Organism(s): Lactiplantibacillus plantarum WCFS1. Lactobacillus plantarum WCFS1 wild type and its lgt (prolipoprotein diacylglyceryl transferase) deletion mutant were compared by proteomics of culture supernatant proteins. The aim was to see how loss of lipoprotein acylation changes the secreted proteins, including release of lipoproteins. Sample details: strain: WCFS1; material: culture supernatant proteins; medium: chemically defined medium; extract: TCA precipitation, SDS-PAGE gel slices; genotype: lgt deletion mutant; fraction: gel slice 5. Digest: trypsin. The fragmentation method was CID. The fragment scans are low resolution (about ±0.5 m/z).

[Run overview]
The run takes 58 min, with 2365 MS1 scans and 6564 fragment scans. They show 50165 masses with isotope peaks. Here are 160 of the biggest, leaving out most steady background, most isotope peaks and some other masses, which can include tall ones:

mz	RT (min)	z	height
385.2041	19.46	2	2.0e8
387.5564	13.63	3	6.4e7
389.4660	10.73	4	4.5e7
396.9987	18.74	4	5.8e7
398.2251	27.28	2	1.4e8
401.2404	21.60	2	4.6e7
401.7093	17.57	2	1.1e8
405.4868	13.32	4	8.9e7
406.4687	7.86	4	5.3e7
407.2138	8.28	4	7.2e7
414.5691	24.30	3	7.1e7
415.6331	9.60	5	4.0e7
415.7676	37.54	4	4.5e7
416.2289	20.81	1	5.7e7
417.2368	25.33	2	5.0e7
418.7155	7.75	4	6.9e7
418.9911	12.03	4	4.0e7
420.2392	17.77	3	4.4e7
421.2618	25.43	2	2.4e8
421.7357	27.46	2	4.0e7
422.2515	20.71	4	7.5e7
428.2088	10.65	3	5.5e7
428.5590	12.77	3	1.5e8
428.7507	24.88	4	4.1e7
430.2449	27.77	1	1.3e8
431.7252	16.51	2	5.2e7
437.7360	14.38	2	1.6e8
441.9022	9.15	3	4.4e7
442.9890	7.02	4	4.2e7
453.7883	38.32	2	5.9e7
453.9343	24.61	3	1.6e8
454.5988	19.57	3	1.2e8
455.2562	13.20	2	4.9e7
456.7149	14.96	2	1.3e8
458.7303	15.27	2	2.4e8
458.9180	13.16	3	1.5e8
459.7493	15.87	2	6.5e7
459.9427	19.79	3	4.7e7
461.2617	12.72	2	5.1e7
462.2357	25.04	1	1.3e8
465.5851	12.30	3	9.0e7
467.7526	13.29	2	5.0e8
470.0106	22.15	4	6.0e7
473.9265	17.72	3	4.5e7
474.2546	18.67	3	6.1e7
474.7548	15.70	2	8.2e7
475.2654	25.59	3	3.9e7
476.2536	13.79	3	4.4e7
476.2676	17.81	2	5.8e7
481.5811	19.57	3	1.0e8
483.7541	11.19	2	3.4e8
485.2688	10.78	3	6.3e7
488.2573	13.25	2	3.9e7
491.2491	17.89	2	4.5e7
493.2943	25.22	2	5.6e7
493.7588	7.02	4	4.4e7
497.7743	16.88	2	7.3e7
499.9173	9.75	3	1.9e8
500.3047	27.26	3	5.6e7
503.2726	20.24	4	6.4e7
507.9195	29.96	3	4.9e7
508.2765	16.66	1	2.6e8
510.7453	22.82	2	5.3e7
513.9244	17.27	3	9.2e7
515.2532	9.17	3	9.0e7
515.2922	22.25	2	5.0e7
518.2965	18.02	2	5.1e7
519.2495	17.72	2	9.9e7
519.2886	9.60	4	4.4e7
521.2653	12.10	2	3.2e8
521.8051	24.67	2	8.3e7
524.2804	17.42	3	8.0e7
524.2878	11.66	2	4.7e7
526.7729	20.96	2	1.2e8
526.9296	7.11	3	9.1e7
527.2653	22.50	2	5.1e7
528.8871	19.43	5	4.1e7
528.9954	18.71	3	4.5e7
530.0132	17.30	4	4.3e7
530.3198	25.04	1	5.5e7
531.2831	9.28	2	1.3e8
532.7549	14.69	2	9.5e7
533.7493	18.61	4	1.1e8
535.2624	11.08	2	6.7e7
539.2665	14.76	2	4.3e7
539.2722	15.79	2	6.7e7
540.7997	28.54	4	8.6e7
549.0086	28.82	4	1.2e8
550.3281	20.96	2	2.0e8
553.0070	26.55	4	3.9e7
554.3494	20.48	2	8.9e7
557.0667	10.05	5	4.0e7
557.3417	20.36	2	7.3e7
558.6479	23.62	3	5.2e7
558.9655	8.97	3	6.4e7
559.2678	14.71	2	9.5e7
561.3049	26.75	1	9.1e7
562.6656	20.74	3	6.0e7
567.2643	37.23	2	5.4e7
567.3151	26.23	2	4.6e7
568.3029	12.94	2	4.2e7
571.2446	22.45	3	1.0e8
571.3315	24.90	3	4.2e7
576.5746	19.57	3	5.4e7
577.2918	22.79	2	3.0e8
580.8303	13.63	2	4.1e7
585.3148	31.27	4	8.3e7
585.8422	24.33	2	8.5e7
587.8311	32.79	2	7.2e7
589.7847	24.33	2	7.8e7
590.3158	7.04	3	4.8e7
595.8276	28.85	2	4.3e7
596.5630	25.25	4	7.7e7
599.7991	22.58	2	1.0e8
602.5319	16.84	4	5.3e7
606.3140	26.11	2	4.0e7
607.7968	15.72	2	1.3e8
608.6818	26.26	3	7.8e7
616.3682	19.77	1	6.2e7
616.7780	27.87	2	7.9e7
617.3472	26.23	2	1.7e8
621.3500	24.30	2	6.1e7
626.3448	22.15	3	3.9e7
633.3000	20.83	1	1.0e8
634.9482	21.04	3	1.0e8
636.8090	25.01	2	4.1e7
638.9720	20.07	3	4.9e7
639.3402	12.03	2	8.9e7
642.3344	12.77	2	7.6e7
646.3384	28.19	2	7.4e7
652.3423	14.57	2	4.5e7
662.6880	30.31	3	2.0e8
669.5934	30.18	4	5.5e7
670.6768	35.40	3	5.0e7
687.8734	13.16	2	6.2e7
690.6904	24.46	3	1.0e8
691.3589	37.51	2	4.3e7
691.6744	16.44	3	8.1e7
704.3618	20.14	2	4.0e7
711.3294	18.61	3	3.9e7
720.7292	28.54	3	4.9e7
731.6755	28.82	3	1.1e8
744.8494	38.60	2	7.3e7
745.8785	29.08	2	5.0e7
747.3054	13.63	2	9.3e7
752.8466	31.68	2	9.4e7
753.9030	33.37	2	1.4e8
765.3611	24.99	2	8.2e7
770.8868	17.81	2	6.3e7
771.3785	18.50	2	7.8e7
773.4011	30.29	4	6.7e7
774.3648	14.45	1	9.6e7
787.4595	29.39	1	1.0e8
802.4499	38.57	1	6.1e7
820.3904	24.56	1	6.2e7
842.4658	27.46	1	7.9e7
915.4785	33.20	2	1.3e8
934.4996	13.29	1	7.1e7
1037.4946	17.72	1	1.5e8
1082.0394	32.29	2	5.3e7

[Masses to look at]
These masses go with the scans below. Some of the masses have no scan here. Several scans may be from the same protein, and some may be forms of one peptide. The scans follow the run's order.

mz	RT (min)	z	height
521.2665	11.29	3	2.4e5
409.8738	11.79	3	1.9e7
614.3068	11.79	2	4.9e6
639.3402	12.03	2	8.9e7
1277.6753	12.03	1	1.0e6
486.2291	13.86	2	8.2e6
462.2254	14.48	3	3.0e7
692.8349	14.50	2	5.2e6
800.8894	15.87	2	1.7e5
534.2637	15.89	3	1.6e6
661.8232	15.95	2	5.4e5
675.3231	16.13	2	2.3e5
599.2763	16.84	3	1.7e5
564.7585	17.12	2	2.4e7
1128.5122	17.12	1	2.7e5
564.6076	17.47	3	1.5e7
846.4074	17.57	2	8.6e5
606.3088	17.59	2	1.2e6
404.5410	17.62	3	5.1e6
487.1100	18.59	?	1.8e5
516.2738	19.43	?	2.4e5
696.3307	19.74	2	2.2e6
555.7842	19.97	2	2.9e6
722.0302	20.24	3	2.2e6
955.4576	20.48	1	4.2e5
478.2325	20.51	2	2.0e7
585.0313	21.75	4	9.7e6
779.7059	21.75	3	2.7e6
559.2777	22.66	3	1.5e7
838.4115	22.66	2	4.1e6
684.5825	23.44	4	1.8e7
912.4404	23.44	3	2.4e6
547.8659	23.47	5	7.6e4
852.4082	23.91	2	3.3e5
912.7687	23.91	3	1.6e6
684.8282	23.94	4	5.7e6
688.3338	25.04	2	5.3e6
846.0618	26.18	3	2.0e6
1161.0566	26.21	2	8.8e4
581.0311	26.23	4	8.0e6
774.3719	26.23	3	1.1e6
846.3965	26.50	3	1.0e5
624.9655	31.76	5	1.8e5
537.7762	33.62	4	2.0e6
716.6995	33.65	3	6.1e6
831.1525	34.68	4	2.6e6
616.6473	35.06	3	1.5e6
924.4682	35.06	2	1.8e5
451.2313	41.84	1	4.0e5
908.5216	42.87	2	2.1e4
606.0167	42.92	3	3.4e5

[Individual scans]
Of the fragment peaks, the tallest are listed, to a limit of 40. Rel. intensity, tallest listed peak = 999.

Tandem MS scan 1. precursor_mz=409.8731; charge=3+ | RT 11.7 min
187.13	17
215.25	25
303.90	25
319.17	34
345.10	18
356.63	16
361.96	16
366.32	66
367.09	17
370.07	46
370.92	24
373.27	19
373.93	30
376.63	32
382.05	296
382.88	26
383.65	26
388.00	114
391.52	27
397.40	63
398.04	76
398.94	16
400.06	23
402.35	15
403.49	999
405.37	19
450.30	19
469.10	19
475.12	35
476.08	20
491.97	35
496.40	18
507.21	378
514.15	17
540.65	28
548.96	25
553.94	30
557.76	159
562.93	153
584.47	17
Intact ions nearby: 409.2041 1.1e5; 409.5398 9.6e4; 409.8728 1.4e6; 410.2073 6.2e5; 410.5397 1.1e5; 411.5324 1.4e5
Sequence: LTNFDSM[Oxidation]KAGK
Assignment confidence: very strong, 99%
Fragment assignments: b2+ (215.25), y6++ (319.17), y7++ (376.63), y4+ (403.49), y9++ (507.21), y10++ (557.76)

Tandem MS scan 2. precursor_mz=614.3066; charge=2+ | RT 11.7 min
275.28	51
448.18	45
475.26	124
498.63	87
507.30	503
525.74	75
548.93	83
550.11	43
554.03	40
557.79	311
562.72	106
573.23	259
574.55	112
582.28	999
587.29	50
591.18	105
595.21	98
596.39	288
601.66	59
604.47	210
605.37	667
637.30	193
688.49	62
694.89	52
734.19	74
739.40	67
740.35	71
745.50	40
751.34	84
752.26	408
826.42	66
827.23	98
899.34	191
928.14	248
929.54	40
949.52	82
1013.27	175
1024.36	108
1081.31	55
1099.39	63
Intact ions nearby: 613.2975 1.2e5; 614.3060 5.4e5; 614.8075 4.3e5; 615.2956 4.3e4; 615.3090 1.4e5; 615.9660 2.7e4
Sequence: LTNFDSM[Oxidation]KAGK
Assignment confidence: very strong, 99%
Fragment assignments: a4+ (448.18), y9++ (507.30), y10++ (557.79), b5-H2O+ (573.23), b5+ (591.18), p-H2O++ (605.37), y6+ (637.30), y7-H2O+ (734.19), y7+ (752.26), y8+ (899.34), y9+ (1013.27), b9+ (1024.36), b10+ (1081.31)

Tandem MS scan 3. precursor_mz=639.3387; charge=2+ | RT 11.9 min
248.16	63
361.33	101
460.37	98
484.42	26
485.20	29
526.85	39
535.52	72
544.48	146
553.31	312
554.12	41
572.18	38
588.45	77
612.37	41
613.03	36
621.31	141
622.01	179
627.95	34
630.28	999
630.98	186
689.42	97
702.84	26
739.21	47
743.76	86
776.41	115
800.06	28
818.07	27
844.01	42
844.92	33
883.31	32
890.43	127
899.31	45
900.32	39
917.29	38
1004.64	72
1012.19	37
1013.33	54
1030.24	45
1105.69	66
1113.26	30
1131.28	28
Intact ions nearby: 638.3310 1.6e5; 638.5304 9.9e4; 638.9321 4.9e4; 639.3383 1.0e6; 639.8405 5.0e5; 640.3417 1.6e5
Sequence: TATNNSTQVLTK
Assignment confidence: very strong, 99%
Fragment assignments: y2+ (248.16), y3+ (361.33), y4+ (460.37), b5-H2O+ (484.42), b5-NH3+ (485.20), y10-H2O++ (544.48), y10++ (553.31), b6-NH3+ (572.18), y5+ (588.45), p-H2O++ (630.28), y6+ (689.42), y7+ (776.41), y8+ (890.43), b9-H2O+ (899.31), b9+ (917.29), y9+ (1004.64), y10+ (1105.69)

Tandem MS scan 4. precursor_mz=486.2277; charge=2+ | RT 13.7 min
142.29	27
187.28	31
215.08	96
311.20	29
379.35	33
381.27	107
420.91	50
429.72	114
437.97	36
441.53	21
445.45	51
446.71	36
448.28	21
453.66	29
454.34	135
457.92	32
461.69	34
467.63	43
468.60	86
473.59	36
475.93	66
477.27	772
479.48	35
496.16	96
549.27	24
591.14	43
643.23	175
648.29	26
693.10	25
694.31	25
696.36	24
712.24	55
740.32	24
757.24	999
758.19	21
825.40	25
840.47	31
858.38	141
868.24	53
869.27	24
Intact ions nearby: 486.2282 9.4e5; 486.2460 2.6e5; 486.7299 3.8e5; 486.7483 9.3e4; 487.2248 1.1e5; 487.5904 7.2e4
Relative to scan 2, this peptide measures about 256.16 Da lighter. Shared peaks include scan 2's b5+. Moved by the same mass: scan 2's b10+ to 825.40 (b7+ here), y6+ to 381.27 (y3+ here), y7+ to 496.16 (y4+ here), y8+ to 643.23 (y5+ here), y9+ to 757.24 (y6+ here).
Sequence: LTNFDSM[Oxidation]K
Assignment confidence: very strong, 99%
Fragment assignments: b2+ (215.08), b3-H2O+ (311.20), y3+ (381.27), y7++ (429.72), a4+ (448.28), p-H2O++ (477.27), y4+ (496.16), b5+ (591.14), y5+ (643.23), y6-NH3+ (740.32), y6+ (757.24), y6+ M+1 (758.19), b7+ (825.40), y7+ (858.38)

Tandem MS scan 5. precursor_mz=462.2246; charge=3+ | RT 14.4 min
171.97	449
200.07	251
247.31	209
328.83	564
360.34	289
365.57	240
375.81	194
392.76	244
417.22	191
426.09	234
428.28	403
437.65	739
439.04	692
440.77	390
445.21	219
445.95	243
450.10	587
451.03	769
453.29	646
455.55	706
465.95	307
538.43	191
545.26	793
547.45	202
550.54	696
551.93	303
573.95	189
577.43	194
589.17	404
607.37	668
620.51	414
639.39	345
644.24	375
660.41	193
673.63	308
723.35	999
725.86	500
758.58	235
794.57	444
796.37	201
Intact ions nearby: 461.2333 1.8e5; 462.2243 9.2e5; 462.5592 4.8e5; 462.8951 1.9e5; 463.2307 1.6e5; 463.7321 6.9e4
Sequence: AGKYAFSADNQGR
Assignment confidence: strong, 90%
Fragment assignments: y3+ (360.34), y12+++ or y8-H2O++ (439.04), b11++ (577.43), y5+ (589.17), y6+ (660.41), b8+ (796.37)

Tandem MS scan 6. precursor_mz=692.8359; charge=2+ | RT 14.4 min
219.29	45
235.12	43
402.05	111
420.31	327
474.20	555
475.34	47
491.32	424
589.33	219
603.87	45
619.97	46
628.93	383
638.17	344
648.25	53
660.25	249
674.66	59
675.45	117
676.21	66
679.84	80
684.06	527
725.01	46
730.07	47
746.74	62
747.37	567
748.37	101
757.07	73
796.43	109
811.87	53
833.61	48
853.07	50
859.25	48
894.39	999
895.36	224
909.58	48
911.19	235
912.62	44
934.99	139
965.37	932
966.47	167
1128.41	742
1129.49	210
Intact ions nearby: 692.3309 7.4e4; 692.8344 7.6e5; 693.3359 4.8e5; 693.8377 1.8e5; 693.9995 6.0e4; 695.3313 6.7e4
The same neutral mass as scan 5, at another charge and at about the same time. The peaks in common include scan 5's b8+, y5+ and y6+.
Sequence: AGKYAFSADNQGR
Assignment confidence: very strong, 99%
Fragment assignments: b4-H2O+ (402.05), b4+ (420.31), y4+ (474.20), y4+ M+1 (475.34), b5+ (491.32), y5+ (589.33), y11++ (628.93), b6+ (638.17), y12-H2O++ (648.25), y6+ (660.25), p-H2O++ (684.06), y7+ (747.37), y7+ M+1 (748.37), b8+ (796.43), y8+ (894.39), y8+ M+1 (895.36), b9+ (911.19), y9+ (965.37), y9+ M+1 (966.47), y10+ (1128.41), y10+ M+1 (1129.49)

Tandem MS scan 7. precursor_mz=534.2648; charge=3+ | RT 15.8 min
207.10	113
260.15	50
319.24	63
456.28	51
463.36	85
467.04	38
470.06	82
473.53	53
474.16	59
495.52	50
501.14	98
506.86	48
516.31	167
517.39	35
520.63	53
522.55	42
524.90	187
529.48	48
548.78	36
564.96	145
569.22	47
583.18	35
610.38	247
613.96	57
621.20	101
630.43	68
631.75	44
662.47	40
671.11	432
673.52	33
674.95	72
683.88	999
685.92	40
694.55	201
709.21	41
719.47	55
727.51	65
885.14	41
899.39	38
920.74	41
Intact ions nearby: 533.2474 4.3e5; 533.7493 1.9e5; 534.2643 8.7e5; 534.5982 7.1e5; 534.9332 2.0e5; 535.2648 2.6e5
Sequence: YAFSADNQGRSSVAK
Assignment confidence: strong, 90%
Fragment assignments: a2+ (207.10), y12++ (610.38), y6-NH3+ (630.43), y13++ (683.88)

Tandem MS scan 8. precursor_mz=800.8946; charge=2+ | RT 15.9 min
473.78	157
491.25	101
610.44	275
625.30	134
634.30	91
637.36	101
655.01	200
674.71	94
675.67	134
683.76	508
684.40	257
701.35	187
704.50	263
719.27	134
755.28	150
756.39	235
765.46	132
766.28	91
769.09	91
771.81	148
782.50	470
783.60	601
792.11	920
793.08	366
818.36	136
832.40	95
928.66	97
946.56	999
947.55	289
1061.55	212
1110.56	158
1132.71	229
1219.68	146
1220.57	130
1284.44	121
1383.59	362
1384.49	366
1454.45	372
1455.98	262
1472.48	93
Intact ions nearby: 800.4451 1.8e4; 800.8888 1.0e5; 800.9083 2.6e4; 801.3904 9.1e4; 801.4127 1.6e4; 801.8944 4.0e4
Sequence: YAFSADNQGRSSVAK
Assignment confidence: very strong, 99%
Fragment assignments: y9++ (473.78), y5+ (491.25), y12++ (610.44), b6-H2O+ (637.36), y13++ (683.76), y7+ (704.50), p-H2O++ (792.11), y8+ (832.40), y9+ (946.56), y9+ M+1 (947.55), y10+ (1061.55), b10+ (1110.56), y11+ (1132.71), y12+ (1219.68), y12+ M+1 (1220.57), b13+ (1383.59), b13+ M+1 (1384.49)

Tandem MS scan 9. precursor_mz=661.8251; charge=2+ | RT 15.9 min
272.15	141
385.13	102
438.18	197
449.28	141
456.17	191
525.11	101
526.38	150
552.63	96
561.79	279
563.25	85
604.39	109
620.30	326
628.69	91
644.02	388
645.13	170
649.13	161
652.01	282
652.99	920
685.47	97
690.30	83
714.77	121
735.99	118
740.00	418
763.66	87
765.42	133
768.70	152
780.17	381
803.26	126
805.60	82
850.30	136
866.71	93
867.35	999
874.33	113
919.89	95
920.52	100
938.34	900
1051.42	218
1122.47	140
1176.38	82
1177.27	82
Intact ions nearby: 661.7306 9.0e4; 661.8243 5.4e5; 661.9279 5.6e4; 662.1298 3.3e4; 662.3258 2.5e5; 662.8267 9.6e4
Sequence: SLALASC[Carbamidomethyl]GNSTNK
Assignment confidence: very strong, 99%
Fragment assignments: b3+ (272.15), b4+ (385.13), b5-H2O+ (438.18), y4+ (449.28), b5+ (456.17), y10++ (526.38), y11++ (561.79), y5+ (563.25), y6+ (620.30), p-H2O++ (652.99), y7+ (780.17), y8-NH3+ (850.30), y8+ (867.35), b9+ (874.33), y9+ (938.34), y10+ (1051.42), y11+ (1122.47), b12+ (1176.38)

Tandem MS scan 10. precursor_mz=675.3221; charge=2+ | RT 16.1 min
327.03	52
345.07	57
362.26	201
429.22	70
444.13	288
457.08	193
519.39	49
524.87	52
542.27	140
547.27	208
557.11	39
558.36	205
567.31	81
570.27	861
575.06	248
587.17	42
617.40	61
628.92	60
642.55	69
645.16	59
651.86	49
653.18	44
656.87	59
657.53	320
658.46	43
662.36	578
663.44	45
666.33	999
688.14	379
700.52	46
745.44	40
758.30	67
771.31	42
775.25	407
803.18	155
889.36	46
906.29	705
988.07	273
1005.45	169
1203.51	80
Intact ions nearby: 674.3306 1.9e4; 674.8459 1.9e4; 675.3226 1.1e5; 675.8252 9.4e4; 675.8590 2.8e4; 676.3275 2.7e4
Sequence: DTQVMIDGQSQK
Assignment confidence: very strong, 99%
Fragment assignments: b3-H2O+ (327.03), y3+ (362.26), b4+ (444.13), y5+ (547.27), b5-H2O+ (557.11), y10-H2O++ or b5-NH3+ (558.36), y10++ (567.31), b5+ (575.06), y6-NH3+ (645.16), y6+ (662.36), y6+ M+1 (663.44), p-H2O++ (666.33), b6+ (688.14), y7-NH3+ (758.30), y7+ (775.25), b7+ (803.18), y8-NH3+ (889.36), y8+ (906.29), y9+ (1005.45), b11+ (1203.51)

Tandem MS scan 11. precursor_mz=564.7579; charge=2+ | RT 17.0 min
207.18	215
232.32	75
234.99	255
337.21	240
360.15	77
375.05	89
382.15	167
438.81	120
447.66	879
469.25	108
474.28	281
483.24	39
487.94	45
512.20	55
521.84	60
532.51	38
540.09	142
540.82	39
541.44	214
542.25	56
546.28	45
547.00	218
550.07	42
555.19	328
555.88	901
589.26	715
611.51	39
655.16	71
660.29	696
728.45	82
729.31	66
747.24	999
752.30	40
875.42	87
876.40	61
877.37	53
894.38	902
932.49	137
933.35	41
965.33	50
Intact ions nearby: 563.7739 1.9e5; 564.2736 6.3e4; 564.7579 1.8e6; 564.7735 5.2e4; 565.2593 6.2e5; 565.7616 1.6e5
Relative to scan 5, the neutral mass is about 256.15 Da lighter. Shared peaks include that scan's y3+, y5+ and y6+. Shifted by that mass: scan 5's b8+ to 540.09 (b5+ here).
Sequence: YAFSADNQGR
Assignment confidence: very strong, 99%
Fragment assignments: a2+ (207.18), y2+ (232.32), b2+ (234.99), y3+ (360.15), b3+ (382.15), y8-H2O++ (438.81), y8++ (447.66), b4+ (469.25), y4+ (474.28), y9++ (483.24), a5+ (512.20), b5+ (540.09), p-H2O++ (555.88), y5+ (589.26), b6+ (655.16), y6+ (660.29), y7+ (747.24), b7-NH3+ (752.30), y8+ (894.38), y9+ (965.33)

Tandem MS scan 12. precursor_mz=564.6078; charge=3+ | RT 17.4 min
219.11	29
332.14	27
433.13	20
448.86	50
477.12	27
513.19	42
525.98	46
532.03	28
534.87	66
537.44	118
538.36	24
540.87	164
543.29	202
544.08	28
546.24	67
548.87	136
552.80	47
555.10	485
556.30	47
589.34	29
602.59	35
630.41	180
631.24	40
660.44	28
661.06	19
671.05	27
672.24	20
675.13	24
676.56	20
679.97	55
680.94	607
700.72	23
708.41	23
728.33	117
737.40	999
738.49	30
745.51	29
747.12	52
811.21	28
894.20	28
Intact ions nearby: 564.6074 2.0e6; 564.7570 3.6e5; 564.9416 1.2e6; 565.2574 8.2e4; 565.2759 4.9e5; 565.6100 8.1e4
Sequence: AM[Oxidation]LTYAEYQASKGSR
Assignment confidence: very strong, 99%
Fragment assignments: b2+ (219.11), b3+ (332.14), b4+ (433.13), y9++ (513.19), y10++ (548.87), y11++ (630.41), y12++ (680.94), y13-H2O++ (728.33), y13++ (737.40)

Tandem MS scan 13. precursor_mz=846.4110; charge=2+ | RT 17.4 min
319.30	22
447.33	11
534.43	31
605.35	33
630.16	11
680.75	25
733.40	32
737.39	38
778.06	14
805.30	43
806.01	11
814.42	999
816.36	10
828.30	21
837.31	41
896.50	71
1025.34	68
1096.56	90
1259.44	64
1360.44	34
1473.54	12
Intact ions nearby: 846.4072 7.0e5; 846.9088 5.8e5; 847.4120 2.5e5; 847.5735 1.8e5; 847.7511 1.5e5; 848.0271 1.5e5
Sequence: AM[Oxidation]LTYAEYQASKGSR
Assignment confidence: very strong, 99%
Fragment assignments: y3+ (319.30), y4+ (447.33), y5+ (534.43), y6+ (605.35), y12++ (680.75), y7+ (733.40), y13++ (737.39), p-H2O++ (837.31), y8+ (896.50), y9+ (1025.34), y10+ (1096.56), y11+ (1259.44), y12+ (1360.44)

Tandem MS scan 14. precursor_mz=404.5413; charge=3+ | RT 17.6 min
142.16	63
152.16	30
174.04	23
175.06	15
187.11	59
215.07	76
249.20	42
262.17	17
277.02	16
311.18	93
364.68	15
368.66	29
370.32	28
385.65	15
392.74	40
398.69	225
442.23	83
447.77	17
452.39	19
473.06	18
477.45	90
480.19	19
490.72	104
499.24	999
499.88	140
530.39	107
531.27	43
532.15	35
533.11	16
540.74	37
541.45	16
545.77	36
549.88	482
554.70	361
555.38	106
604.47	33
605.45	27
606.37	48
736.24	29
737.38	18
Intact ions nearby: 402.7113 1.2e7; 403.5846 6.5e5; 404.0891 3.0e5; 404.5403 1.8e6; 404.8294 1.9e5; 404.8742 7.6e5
Relative to scan 1, this peptide measures about 16.00 Da lighter. The peaks in common include that scan's b2+. Shifted by that mass, divided by the ion's charge: that scan's y7++ to 368.66, y9++ to 499.24, y10++ to 549.88.
Sequence: LTNFDSMKAGK
Assignment confidence: very strong, 99%
Fragment assignments: b2+ (215.07), y6++ or b3-H2O+ (311.18), y7++ (368.66), p-H2O+++ (398.69), y8++ (442.23), y9-NH3++ or y9-H2O++ (490.72), y9++ (499.24), y10-H2O++ (540.74), y10++ (549.88), y7+ (736.24), y7+ M+1 (737.38)

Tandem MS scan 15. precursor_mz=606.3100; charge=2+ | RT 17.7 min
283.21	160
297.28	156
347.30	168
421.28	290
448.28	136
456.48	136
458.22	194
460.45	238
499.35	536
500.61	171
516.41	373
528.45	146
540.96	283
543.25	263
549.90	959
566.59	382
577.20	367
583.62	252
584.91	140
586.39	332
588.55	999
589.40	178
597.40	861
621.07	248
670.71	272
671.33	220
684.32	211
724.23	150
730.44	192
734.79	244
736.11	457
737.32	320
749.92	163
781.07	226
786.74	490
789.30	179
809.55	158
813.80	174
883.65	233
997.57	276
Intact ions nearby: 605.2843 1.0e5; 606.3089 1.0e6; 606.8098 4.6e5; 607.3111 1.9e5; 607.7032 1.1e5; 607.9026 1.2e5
The same neutral mass as scan 14, at another charge and at about the same time. Shared peaks include scan 14's y7+, y9++ and y10++.
Sequence: LTNFDSMKAGK
Assignment confidence: very strong, 99%
Fragment assignments: a4+ (448.28), b4-H2O+ (458.22), y9++ (499.35), y10++ (549.90), p-H2O++ (597.40), y6+ (621.07), y7+ (736.11), y9+ (997.57)

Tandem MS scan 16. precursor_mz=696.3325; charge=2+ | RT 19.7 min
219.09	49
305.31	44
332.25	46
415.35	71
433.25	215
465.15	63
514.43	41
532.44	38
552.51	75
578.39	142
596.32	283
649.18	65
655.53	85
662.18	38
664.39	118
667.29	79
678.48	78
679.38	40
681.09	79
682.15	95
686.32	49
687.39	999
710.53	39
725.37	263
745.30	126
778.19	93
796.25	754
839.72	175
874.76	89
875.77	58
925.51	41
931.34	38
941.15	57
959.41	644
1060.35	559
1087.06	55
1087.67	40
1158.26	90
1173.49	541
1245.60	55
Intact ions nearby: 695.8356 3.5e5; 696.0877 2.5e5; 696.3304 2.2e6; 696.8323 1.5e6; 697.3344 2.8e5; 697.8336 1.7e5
Against scan 13, this peptide measures about 300.16 Da lighter. Shifted by that mass: scan 13's y6+ to 305.31 (y3+ here), y9+ to 725.37 (y6+ here), y11+ to 959.41 (y8+ here), y12+ to 1060.35 (y9+ here).
Sequence: AM[Oxidation]LTYAEYQASK
Assignment confidence: very strong, 99%
Fragment assignments: b2+ (219.09), y3+ (305.31), b3+ (332.25), y4+ or b4+ (433.25), y5+ or b5+ (596.32), b6-H2O+ (649.18), b6+ (667.29), p-H2O++ (687.39), y6+ (725.37), b7-H2O+ or y7-H2O+ (778.19), y7+ or b7+ (796.25), a8+ (931.34), y8+ (959.41), y9+ (1060.35), b9+ (1087.67), b10+ (1158.26), y10+ (1173.49), b11+ (1245.60)

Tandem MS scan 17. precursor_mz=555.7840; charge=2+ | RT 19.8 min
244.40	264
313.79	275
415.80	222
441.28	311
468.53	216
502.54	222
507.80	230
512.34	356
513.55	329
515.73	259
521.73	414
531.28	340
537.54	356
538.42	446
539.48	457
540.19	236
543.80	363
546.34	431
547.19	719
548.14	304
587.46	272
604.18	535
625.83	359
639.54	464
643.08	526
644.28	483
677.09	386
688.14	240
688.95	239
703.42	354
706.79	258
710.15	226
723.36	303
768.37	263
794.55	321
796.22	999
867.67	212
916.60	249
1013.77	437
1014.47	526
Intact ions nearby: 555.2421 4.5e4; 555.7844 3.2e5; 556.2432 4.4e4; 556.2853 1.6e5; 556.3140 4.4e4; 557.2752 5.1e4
Sequence: PPSWPSTNPK
Assignment confidence: very strong, 98%
Fragment assignments: y2+ (244.40), b4+ (468.53), y5+ (546.34), p-H2O++ (547.19), b8+ (867.67), y8+ (916.60), y9+ (1013.77)

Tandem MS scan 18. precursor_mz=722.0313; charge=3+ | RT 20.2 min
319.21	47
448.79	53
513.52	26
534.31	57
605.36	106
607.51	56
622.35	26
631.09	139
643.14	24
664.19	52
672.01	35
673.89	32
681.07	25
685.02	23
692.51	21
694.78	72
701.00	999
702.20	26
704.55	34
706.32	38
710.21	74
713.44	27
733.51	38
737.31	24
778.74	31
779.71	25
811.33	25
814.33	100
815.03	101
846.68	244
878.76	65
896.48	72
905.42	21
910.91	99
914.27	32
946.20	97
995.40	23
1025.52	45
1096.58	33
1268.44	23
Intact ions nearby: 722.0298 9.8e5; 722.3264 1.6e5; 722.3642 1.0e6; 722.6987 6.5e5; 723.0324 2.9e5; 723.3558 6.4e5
Relative to scan 13, the neutral mass is about 472.26 Da heavier. Recurring here: scan 13's y5+, y6+, y7+, y8+, y9+, y10+, y12++ and y13++.
Sequence: SSVAKAM[Oxidation]LTYAEYQASKGSR
Assignment confidence: very strong, 99%
Fragment assignments: y3+ (319.21), y5+ (534.31), y6+ (605.36), y17+++ (631.09), y12++ (681.07), y7+ (733.51), y13++ (737.31), y15++ (846.68), y8+ (896.48), b9+ (905.42), y16++ (910.91), y17++ (946.20), y9+ (1025.52), y10+ (1096.58)

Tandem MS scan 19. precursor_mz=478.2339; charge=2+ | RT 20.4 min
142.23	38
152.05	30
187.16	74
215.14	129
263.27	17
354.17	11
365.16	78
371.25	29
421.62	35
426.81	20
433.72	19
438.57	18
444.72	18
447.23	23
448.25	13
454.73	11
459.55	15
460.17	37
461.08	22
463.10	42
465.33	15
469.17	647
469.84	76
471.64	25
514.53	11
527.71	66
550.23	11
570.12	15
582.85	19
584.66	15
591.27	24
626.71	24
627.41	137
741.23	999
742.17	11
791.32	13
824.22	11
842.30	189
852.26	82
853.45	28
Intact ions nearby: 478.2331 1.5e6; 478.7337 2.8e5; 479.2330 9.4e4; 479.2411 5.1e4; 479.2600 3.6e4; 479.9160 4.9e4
Against scan 4, this peptide measures about 15.99 Da lighter. The peaks in common include that scan's b2+ and b5+. Moved by the same mass, divided by the ion's charge: scan 4's y3+ to 365.16, y5+ to 627.41, y6+ to 741.23, y7+ to 842.30, y7++ to 421.62.
Sequence: LTNFDSMK
Assignment confidence: very strong, 98%
Fragment assignments: a2+ (187.16), b2+ (215.14), y3+ (365.16), y6++ (371.25), y7++ (421.62), y4-NH3+ (463.10), p-H2O++ (469.17), b5+ (591.27), y5+ (627.41), y6+ (741.23), y6+ M+1 (742.17), y7+ (842.30)

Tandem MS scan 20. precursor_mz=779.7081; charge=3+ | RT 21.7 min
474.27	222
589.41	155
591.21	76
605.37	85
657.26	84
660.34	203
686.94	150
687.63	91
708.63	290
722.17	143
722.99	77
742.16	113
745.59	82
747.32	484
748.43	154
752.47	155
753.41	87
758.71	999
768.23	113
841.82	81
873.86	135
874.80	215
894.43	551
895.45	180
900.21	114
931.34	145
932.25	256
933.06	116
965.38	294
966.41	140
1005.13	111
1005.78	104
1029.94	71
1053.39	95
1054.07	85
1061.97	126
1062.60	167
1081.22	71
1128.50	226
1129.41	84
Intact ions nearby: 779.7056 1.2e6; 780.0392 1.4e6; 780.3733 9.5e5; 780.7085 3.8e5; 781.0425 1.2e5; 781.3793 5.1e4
Relative to scan 1, this peptide measures about 1109.50 Da heavier. Shifted by that mass, divided by the ion's charge: scan 1's y6++ to 873.86 (y16++ here), y7++ to 931.34 (y17++ here), y9++ to 1061.97 (y19++ here).
Sequence: LTNFDSM[Oxidation]KAGKYAFSADNQGR
Assignment confidence: very strong, 99%
Fragment assignments: y4+ (474.27), y5+ (589.41), b5+ (591.21), b11++ (605.37), y12++ (657.26), y6+ (660.34), b12++ (686.94), y19+++ (708.63), y7+ (747.32), y7+ M+1 (748.43), y16++ (873.86), b16++ (874.80), y8+ (894.43), y8+ M+1 (895.45), y17++ (931.34), y9+ (965.38), y9+ M+1 (966.41), y18++ (1005.13), y19++ (1061.97), y10+ (1128.50), y10+ M+1 (1129.41)

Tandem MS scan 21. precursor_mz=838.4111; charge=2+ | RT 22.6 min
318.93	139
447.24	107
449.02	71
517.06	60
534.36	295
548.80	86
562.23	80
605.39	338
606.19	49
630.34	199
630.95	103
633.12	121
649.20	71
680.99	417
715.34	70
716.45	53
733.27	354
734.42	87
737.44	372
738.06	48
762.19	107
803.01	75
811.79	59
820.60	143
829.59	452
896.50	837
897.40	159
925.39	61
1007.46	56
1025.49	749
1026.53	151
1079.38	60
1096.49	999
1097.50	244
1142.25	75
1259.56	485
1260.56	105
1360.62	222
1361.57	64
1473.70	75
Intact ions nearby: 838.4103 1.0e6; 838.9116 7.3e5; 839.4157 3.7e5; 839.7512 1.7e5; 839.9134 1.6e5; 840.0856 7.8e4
Relative to scan 12, the neutral mass is about 15.99 Da lighter. Shared peaks include scan 12's y10++, y11++, y12++ and y13++.
Sequence: AMLTYAEYQASKGSR
Assignment confidence: very strong, 99%
Fragment assignments: y4+ (447.24), y8++ (449.02), y5+ (534.36), y10++ (548.80), b5-H2O+ (562.23), y6+ (605.39), y6+ M+1 (606.19), y11++ (630.34), y12++ (680.99), y7-H2O+ (715.34), y7+ (733.27), y7+ M+1 (734.42), y13++ (737.44), b7-H2O+ (762.19), y14++ (803.01), p-H2O++ (829.59), y8+ (896.50), y8+ M+1 (897.40), b8-H2O+ (925.39), y9-H2O+ (1007.46), y9+ (1025.49), y9+ M+1 (1026.53), y10-NH3+ (1079.38), y10+ (1096.49), y10+ M+1 (1097.50), y11+ (1259.56), y11+ M+1 (1260.56), y12+ (1360.62), y12+ M+1 (1361.57)

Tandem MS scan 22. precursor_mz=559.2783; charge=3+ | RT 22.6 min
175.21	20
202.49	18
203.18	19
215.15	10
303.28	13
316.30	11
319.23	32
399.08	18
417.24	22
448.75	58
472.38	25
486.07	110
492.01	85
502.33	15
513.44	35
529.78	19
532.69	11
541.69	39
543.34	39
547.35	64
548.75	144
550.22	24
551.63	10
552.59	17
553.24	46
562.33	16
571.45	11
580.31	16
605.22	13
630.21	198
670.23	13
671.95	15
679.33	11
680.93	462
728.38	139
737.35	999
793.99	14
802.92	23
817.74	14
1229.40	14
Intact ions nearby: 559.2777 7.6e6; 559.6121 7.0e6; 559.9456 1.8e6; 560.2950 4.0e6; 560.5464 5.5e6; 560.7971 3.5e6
Same neutral mass as scan 21, in a different charge state and at about the same time. Shared peaks include scan 21's y8++, y10++, y11++, y12++, y13++ and y14++.
Sequence: AMLTYAEYQASKGSR
Assignment confidence: very strong, 99%
Fragment assignments: y1+ (175.21), b2+ (203.18), y3+ (319.23), b4+ (417.24), y8++ (448.75), b8++ (472.38), y13-H2O+++ (486.07), y13+++ (492.01), y9++ (513.44), y10++ (548.75), p-H2O+++ (553.24), b5+ (580.31), y11++ (630.21), y12++ (680.93), y13-H2O++ (728.38), y13++ (737.35), y14++ (802.92)

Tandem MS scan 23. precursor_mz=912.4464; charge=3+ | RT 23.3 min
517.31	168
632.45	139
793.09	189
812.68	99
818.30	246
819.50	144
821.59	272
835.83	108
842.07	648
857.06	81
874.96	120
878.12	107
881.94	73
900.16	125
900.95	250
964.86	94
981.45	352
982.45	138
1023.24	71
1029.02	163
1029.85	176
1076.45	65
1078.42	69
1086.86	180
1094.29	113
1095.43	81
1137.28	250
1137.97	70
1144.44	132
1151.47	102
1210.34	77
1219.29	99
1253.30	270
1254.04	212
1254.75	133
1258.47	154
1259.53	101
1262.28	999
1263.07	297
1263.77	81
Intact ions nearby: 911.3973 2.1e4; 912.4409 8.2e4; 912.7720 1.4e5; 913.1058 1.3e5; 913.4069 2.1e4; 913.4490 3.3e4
Sequence: LVSYTDKESAGPTQNYYWDNGKAK
Assignment confidence: very strong, 99%
Fragment assignments: y5+ (517.31), y6+ (632.45), y13++ (793.09), y7+ (818.30), y7+ M+1 (819.50), y14++ (821.59), y22+++ (842.07), y15++ (857.06), y23+++ (874.96), b16++ (878.12), y17++ (964.86), y8+ (981.45), y8+ M+1 (982.45), b9+ (1023.24), y18++ (1029.02), b10-H2O+ (1076.45), y19++ (1086.86), b10+ (1094.29), b10+ M+1 (1095.43), y20++ (1137.28), y9+ (1144.44), b11+ (1151.47), y10+ (1258.47), y22++ (1262.28)

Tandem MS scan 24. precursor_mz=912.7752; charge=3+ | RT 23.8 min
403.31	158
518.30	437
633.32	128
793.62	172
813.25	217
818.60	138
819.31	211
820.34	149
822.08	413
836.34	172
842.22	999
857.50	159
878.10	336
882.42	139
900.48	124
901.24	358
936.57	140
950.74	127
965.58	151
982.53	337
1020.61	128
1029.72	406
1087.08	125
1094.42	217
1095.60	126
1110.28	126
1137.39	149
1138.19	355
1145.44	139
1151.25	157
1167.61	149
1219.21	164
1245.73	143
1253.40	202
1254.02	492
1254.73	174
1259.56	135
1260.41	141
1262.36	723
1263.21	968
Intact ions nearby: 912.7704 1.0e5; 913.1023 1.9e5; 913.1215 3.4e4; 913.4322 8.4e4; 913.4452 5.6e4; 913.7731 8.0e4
Compared with scan 23, the neutral mass is about 0.99 Da heavier. Shared peaks include scan 23's b10+, b16++, y14++, y15++, y19++, y20++, y22++ and y22+++.
Sequence: LVSYTDKESAGPTQNYYWDN[Deamidated]GKAK
Assignment confidence: very strong, 98%
Fragment assignments: y4+ (403.31), y5+ (518.30), y6+ (633.32), y13++ (793.62), y7+ (819.31), y14++ (822.08), y22+++ (842.22), y15++ (857.50), b16++ (878.10), y16++ (901.24), b8+ (936.57), y17++ (965.58), y8+ (982.53), y18-H2O++ (1020.61), y18++ (1029.72), y19++ (1087.08), b10+ (1094.42), b10+ M+1 (1095.60), b19++ (1110.28), y20++ (1137.39), y9+ (1145.44), b20++ (1167.61), y21++ (1219.21), y10+ (1259.56), b22++ (1260.41), y22++ (1262.36)

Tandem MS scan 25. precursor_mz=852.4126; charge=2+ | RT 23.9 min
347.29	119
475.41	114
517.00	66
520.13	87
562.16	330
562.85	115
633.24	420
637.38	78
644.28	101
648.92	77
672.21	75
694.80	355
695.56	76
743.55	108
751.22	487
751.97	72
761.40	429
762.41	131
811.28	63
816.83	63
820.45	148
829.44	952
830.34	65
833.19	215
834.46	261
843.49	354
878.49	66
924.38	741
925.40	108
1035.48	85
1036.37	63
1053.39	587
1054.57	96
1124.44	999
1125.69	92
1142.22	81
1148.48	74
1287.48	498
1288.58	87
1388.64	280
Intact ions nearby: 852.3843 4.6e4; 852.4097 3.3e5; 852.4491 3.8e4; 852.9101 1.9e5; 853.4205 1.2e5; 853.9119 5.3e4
Against scan 22, this peptide measures about 28.00 Da heavier. Moved by the same mass, divided by the ion's charge: scan 22's y3+ to 347.29, y10++ to 562.85, y11++ to 644.28, y12++ to 694.80, y13++ to 751.22.
Sequence: AMLTYAEYQASKGS[Formyl]R
Assignment confidence: moderate, 70%
Next best: AMLTYAEYQAS[Formyl]KGSR (very weak, 15%)
Too few site-determining ions to place the modification firmly.
Fragment assignments (top candidate): y3+ (347.29), y5+ or b5-H2O+ (562.16), y10++ (562.85), y6+ (633.24), y11++ (644.28), y12++ (694.80), y13++ (751.22), y7+ (761.40), y7+ M+1 (762.41), y14++ (816.83), p-H2O++ (843.49), y8+ (924.38), y8+ M+1 (925.40), y9-H2O+ (1035.48), y9+ (1053.39), y9+ M+1 (1054.57), y10+ (1124.44), y11+ (1287.48), y11+ M+1 (1288.58), y12+ (1388.64)

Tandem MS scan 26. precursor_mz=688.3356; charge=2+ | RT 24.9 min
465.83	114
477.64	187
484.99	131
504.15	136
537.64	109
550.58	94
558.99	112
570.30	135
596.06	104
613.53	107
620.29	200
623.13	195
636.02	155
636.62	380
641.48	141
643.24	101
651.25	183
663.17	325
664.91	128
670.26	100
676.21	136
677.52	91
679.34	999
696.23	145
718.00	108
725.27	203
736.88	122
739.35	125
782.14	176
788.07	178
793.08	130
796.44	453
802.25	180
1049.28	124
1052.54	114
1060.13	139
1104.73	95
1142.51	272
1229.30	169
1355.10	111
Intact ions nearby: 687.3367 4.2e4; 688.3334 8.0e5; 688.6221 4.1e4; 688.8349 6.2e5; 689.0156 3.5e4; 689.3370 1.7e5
Relative to scan 16, this peptide measures about 15.99 Da lighter. The peaks in common include that scan's y6+. Shifted by that mass: scan 16's b6+ to 651.25, b10+ to 1142.51, b11+ to 1229.30.
Sequence: AMLTYAEYQASK
Assignment confidence: very strong, 99%
Fragment assignments: y5+ (596.06), b6+ (651.25), p-H2O++ (679.34), y6+ (725.27), y7+ (796.44), b10+ (1142.51), b11+ (1229.30)

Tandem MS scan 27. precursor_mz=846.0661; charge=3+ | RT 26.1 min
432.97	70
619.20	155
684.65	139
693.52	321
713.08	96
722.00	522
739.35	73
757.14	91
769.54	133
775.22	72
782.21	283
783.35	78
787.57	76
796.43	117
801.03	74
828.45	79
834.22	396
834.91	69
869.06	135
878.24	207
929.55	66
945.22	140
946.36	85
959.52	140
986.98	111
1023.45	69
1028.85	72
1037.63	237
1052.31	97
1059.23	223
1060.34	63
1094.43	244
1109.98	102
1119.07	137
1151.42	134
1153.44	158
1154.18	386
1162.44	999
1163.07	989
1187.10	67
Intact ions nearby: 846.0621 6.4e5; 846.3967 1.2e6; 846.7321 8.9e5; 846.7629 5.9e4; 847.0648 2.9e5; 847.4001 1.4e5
Relative to scan 23, this peptide measures about 199.14 Da lighter. The peaks in common include that scan's b9+, b10+, b11+ and b16++. Moved by the same mass: that scan's y6+ to 432.97 (y4+ here), y7+ to 619.20 (y5+ here), y8+ to 782.21 (y6+ here), y9+ to 945.22 (y7+ here), y10+ to 1059.23 (y8+ here).
Sequence: LVSYTDKESAGPTQNYYWDNGK
Assignment confidence: very strong, 99%
Fragment assignments: y4+ (432.97), y5+ (619.20), y11-NH3++ or y11-H2O++ (684.65), y11++ (693.52), y12++ (722.00), b14++ (739.35), y13++ (757.14), y20+++ (775.22), y6+ (782.21), y6+ M+1 (783.35), b15++ (796.43), y14++ (801.03), b16++ (878.24), y16++ (929.55), y7+ (945.22), y7+ M+1 (946.36), b17++ (959.52), y17++ (986.98), b9+ (1023.45), y18++ (1037.63), b18++ (1052.31), y8+ (1059.23), y8+ M+1 (1060.34), b10+ (1094.43), b19++ or y19-H2O++ (1109.98), y19++ (1119.07), b11+ (1151.42), y20-H2O++ (1153.44), y20++ (1162.44)

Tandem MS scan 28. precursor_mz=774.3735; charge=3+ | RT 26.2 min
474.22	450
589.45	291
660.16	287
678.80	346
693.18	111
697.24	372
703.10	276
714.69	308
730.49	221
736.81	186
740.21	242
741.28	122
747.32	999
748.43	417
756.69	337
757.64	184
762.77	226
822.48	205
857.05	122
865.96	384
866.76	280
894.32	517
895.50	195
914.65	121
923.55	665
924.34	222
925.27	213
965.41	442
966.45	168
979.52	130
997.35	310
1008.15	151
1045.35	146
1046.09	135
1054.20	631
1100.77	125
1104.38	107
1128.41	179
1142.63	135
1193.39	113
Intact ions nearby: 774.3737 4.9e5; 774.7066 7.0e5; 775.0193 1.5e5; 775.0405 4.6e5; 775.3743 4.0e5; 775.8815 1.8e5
Relative to scan 20, the neutral mass is about 16.00 Da lighter. Shared peaks include that scan's y4+, y5+, y6+, y7+, y8+, y9+ and y10+. Shifted by that mass, divided by the ion's charge: that scan's b12++ to 678.80, y16++ to 865.96, y17++ to 923.55, y18++ to 997.35, y19++ to 1054.20.
Sequence: LTNFDSMKAGKYAFSADNQGR
Assignment confidence: very strong, 99%
Fragment assignments: y4+ (474.22), y5+ (589.45), y6+ (660.16), b12++ (678.80), y13++ (693.18), y19+++ (703.10), b13++ (714.69), y20+++ (736.81), y7+ (747.32), y7+ M+1 (748.43), y14++ (756.69), y15++ or b15-H2O++ (822.48), y16-H2O++ (857.05), y16++ (865.96), y8+ (894.32), y8+ M+1 (895.50), y17++ (923.55), y9+ (965.41), y9+ M+1 (966.45), y18++ (997.35), y19++ (1054.20), y20++ (1104.38), y10+ (1128.41), b11+ (1193.39)

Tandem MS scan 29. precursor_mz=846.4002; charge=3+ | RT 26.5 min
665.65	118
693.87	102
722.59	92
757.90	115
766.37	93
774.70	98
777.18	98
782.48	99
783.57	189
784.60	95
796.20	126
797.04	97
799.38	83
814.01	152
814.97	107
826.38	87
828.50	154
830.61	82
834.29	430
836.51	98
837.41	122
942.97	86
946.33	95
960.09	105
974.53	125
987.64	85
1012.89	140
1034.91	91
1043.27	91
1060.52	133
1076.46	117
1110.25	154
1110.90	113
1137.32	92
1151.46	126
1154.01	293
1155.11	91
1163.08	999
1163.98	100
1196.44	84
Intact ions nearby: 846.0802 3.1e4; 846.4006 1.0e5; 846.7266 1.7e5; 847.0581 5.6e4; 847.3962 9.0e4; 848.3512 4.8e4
Compared with scan 24, this peptide measures about 199.12 Da lighter. The peaks in common include that scan's b19++. Shifted by that mass, divided by the ion's charge: that scan's y8+ to 783.57 (y6+ here), y9+ to 946.33 (y7+ here), y10+ to 1060.52 (y8+ here), y13++ to 693.87 (y11++ here), y14++ to 722.59 (y12++ here).
Sequence: LVSYTDKESAGPTQNYYWDN[Deamidated]GK
Assignment confidence: moderate, 75%
Fragment assignments: y11++ (693.87), y12++ (722.59), y13++ (757.90), y6-NH3+ (766.37), y6+ (783.57), y6+ M+1 (784.60), y7+ (946.33), y17++ (987.64), y8+ (1060.52), b19++ (1110.25), y20++ (1163.08), b21++ (1196.44)

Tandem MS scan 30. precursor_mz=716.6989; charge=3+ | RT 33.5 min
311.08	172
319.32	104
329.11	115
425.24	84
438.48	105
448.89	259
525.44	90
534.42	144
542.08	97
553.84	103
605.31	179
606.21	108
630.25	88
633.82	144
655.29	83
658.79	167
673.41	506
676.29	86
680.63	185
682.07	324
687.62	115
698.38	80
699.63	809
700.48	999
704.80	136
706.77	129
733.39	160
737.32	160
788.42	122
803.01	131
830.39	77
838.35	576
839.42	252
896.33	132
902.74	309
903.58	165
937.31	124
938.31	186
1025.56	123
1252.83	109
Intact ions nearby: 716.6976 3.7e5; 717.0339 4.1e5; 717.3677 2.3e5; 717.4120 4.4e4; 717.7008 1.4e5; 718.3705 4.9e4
Compared with scan 18, this peptide measures about 16.00 Da lighter. Shared peaks include scan 18's y5+, y6+, y7+, y8+, y9+, y12++ and y13++. Shifted by that mass, divided by the ion's charge: that scan's y15++ to 838.35, y16++ to 902.74, y17++ to 938.31.
Sequence: SSVAKAMLTYAEYQASKGSR
Assignment confidence: very strong, 99%
Fragment assignments: y8++ (448.89), y5+ (534.42), y6+ (605.31), y11++ (630.25), y18+++ or b19+++ (658.79), y12++ (680.63), b13-H2O++ (699.63), y7+ (733.39), y13++ (737.32), b8+ (788.42), y14++ (803.01), y15-NH3++ (830.39), y15++ (838.35), y8+ (896.33), y16++ (902.74), y17++ (938.31), y9+ (1025.56)

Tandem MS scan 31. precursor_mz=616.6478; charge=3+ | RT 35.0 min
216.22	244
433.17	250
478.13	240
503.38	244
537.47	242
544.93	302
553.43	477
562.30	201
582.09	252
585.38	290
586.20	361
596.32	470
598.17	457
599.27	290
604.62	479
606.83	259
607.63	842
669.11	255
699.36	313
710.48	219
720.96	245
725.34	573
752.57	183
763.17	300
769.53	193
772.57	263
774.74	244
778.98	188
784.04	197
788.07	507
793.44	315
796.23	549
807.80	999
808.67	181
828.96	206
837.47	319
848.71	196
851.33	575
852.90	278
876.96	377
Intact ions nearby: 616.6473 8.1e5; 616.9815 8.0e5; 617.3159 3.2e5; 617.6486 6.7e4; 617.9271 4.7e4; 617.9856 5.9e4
Against scan 30, the neutral mass is about 300.15 Da lighter. Moved by the same mass, divided by the ion's charge: that scan's y7+ to 433.17 (y4+ here), y8+ to 596.32 (y5+ here), y9+ to 725.34 (y6+ here), y16++ to 752.57 (y13++ here), y17++ to 788.07 (y14++ here).
Sequence: SSVAKAMLTYAEYQASK
Assignment confidence: very strong, 99%
Fragment assignments: y4+ (433.17), b11++ (562.30), y5+ (596.32), y6+ (725.34), y13++ (752.57), b14++ (772.57), y14-H2O++ (778.98), y14++ (788.07), y7+ (796.23), b15++ (807.80), y15++ (837.47), b16++ (851.33)

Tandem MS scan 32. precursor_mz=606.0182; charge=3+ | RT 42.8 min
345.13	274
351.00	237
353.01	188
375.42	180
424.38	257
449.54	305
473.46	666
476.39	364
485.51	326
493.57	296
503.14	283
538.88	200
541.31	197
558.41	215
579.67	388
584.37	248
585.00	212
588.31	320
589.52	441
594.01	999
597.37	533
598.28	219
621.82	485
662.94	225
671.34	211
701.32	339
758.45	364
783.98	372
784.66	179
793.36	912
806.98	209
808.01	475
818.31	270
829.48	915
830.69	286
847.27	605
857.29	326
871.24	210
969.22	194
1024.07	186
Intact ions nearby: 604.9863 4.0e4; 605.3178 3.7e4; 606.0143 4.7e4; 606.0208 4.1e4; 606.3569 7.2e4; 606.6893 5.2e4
Sequence: GKPFSILLLGTDTGALGR
Assignment confidence: strong, 90%
Fragment assignments: y3+ (345.13), y9++ (424.38), y5+ (473.46), b9-H2O++ (476.39), b9++ (485.51), y12-H2O++ (585.00), y12++ (594.01), b12++ (621.82), y7-H2O+ (671.34), b14++ (701.32), b16++ (793.36), y16-H2O++ (806.98), y9+ (847.27)

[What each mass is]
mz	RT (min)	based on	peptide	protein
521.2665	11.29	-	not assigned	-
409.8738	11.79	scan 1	LTNFDSM[Oxidation]KAGK	Prophage P1 protein 2, mitogenic factor, cell surface lipoprotein (F9UL89)
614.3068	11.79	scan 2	LTNFDSM[Oxidation]KAGK	Prophage P1 protein 2, mitogenic factor, cell surface lipoprotein (F9UL89)
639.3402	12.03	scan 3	TATNNSTQVLTK	Prophage P1 protein 2, mitogenic factor, cell surface lipoprotein (F9UL89)
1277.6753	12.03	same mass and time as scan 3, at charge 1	TATNNSTQVLTK	Prophage P1 protein 2, mitogenic factor, cell surface lipoprotein (F9UL89)
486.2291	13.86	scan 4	LTNFDSM[Oxidation]K	Prophage P1 protein 2, mitogenic factor, cell surface lipoprotein (F9UL89)
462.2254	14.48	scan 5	AGKYAFSADNQGR	Prophage P1 protein 2, mitogenic factor, cell surface lipoprotein (F9UL89)
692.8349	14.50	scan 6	AGKYAFSADNQGR	Prophage P1 protein 2, mitogenic factor, cell surface lipoprotein (F9UL89)
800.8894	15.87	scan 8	YAFSADNQGRSSVAK	Prophage P1 protein 2, mitogenic factor, cell surface lipoprotein (F9UL89)
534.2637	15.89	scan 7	YAFSADNQGRSSVAK	Prophage P1 protein 2, mitogenic factor, cell surface lipoprotein (F9UL89)
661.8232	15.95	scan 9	SLALASC[Carbamidomethyl]GNSTNK	Prophage P1 protein 2, mitogenic factor, cell surface lipoprotein (F9UL89)
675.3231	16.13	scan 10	DTQVMIDGQSQK	Transcriptional attenuator, cell envelope-related, LytR family (F9UL63)
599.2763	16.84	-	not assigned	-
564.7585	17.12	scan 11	YAFSADNQGR	Prophage P1 protein 2, mitogenic factor, cell surface lipoprotein (F9UL89)
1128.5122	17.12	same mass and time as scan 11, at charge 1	YAFSADNQGR	Prophage P1 protein 2, mitogenic factor, cell surface lipoprotein (F9UL89)
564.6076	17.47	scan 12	AM[Oxidation]LTYAEYQASKGSR	Prophage P1 protein 2, mitogenic factor, cell surface lipoprotein (F9UL89)
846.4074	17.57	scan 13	AM[Oxidation]LTYAEYQASKGSR	Prophage P1 protein 2, mitogenic factor, cell surface lipoprotein (F9UL89)
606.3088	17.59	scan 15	LTNFDSMKAGK	Prophage P1 protein 2, mitogenic factor, cell surface lipoprotein (F9UL89)
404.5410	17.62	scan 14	LTNFDSMKAGK	Prophage P1 protein 2, mitogenic factor, cell surface lipoprotein (F9UL89)
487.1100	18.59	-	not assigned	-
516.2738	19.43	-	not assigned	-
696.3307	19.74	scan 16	AM[Oxidation]LTYAEYQASK	Prophage P1 protein 2, mitogenic factor, cell surface lipoprotein (F9UL89)
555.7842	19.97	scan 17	PPSWPSTNPK	Prophage P1 protein 2, mitogenic factor, cell surface lipoprotein (F9UL89)
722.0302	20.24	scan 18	SSVAKAM[Oxidation]LTYAEYQASKGSR	Prophage P1 protein 2, mitogenic factor, cell surface lipoprotein (F9UL89)
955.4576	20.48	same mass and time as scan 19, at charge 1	LTNFDSMK	Prophage P1 protein 2, mitogenic factor, cell surface lipoprotein (F9UL89)
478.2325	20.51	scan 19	LTNFDSMK	Prophage P1 protein 2, mitogenic factor, cell surface lipoprotein (F9UL89)
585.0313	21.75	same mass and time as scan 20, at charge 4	LTNFDSM[Oxidation]KAGKYAFSADNQGR	Prophage P1 protein 2, mitogenic factor, cell surface lipoprotein (F9UL89)
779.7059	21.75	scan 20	LTNFDSM[Oxidation]KAGKYAFSADNQGR	Prophage P1 protein 2, mitogenic factor, cell surface lipoprotein (F9UL89)
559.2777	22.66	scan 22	AMLTYAEYQASKGSR	Prophage P1 protein 2, mitogenic factor, cell surface lipoprotein (F9UL89)
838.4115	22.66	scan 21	AMLTYAEYQASKGSR	Prophage P1 protein 2, mitogenic factor, cell surface lipoprotein (F9UL89)
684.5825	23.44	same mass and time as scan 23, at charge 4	LVSYTDKESAGPTQNYYWDNGKAK	Prophage P1 protein 2, mitogenic factor, cell surface lipoprotein (F9UL89)
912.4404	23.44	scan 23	LVSYTDKESAGPTQNYYWDNGKAK	Prophage P1 protein 2, mitogenic factor, cell surface lipoprotein (F9UL89)
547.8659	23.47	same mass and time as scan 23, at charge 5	LVSYTDKESAGPTQNYYWDNGKAK	Prophage P1 protein 2, mitogenic factor, cell surface lipoprotein (F9UL89)
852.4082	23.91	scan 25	AMLTYAEYQASKGS[Formyl]R (site uncertain)	Prophage P1 protein 2, mitogenic factor, cell surface lipoprotein (F9UL89)
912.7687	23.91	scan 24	LVSYTDKESAGPTQNYYWDN[Deamidated]GKAK	Prophage P1 protein 2, mitogenic factor, cell surface lipoprotein (F9UL89)
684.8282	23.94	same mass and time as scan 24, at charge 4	LVSYTDKESAGPTQNYYWDN[Deamidated]GKAK	Prophage P1 protein 2, mitogenic factor, cell surface lipoprotein (F9UL89)
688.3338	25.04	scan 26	AMLTYAEYQASK	Prophage P1 protein 2, mitogenic factor, cell surface lipoprotein (F9UL89)
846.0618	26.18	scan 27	LVSYTDKESAGPTQNYYWDNGK	Prophage P1 protein 2, mitogenic factor, cell surface lipoprotein (F9UL89)
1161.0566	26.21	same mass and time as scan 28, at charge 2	LTNFDSMKAGKYAFSADNQGR	Prophage P1 protein 2, mitogenic factor, cell surface lipoprotein (F9UL89)
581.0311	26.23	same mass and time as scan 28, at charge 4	LTNFDSMKAGKYAFSADNQGR	Prophage P1 protein 2, mitogenic factor, cell surface lipoprotein (F9UL89)
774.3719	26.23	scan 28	LTNFDSMKAGKYAFSADNQGR	Prophage P1 protein 2, mitogenic factor, cell surface lipoprotein (F9UL89)
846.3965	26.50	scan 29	LVSYTDKESAGPTQNYYWDN[Deamidated]GK (uncertain)	Prophage P1 protein 2, mitogenic factor, cell surface lipoprotein (F9UL89), if the peptide is right
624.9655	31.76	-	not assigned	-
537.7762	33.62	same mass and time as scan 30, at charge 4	SSVAKAMLTYAEYQASKGSR	Prophage P1 protein 2, mitogenic factor, cell surface lipoprotein (F9UL89)
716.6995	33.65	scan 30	SSVAKAMLTYAEYQASKGSR	Prophage P1 protein 2, mitogenic factor, cell surface lipoprotein (F9UL89)
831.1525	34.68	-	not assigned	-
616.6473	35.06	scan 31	SSVAKAMLTYAEYQASK	Prophage P1 protein 2, mitogenic factor, cell surface lipoprotein (F9UL89)
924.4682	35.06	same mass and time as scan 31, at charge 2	SSVAKAMLTYAEYQASK	Prophage P1 protein 2, mitogenic factor, cell surface lipoprotein (F9UL89)
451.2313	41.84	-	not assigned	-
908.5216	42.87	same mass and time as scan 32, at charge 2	GKPFSILLLGTDTGALGR	Transcriptional attenuator, cell envelope-related, LytR family (F9UL63)
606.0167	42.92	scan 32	GKPFSILLLGTDTGALGR	Transcriptional attenuator, cell envelope-related, LytR family (F9UL63)

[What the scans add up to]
- Scans 1, 2, 3, 4, 5, 6, 7, 8, 9, 11, 12, 13, 14, 15, 16, 17, 18, 19, 20, 21, 22, 23, 24, 25, 26, 27, 28, 30 and 31: 15 peptides of Prophage P1 protein 2, mitogenic factor, cell surface lipoprotein (lp_0625, F9UL89). These scans cover residues 14-26, 65-141 and 148-157 of its 387 residues. Scan 29 may belong here too.
- Scans 10 and 32: 2 peptides of Transcriptional attenuator, cell envelope-related, LytR family (lp_0593, F9UL63). These scans cover residues 87-104 and 135-146 of its 397 residues.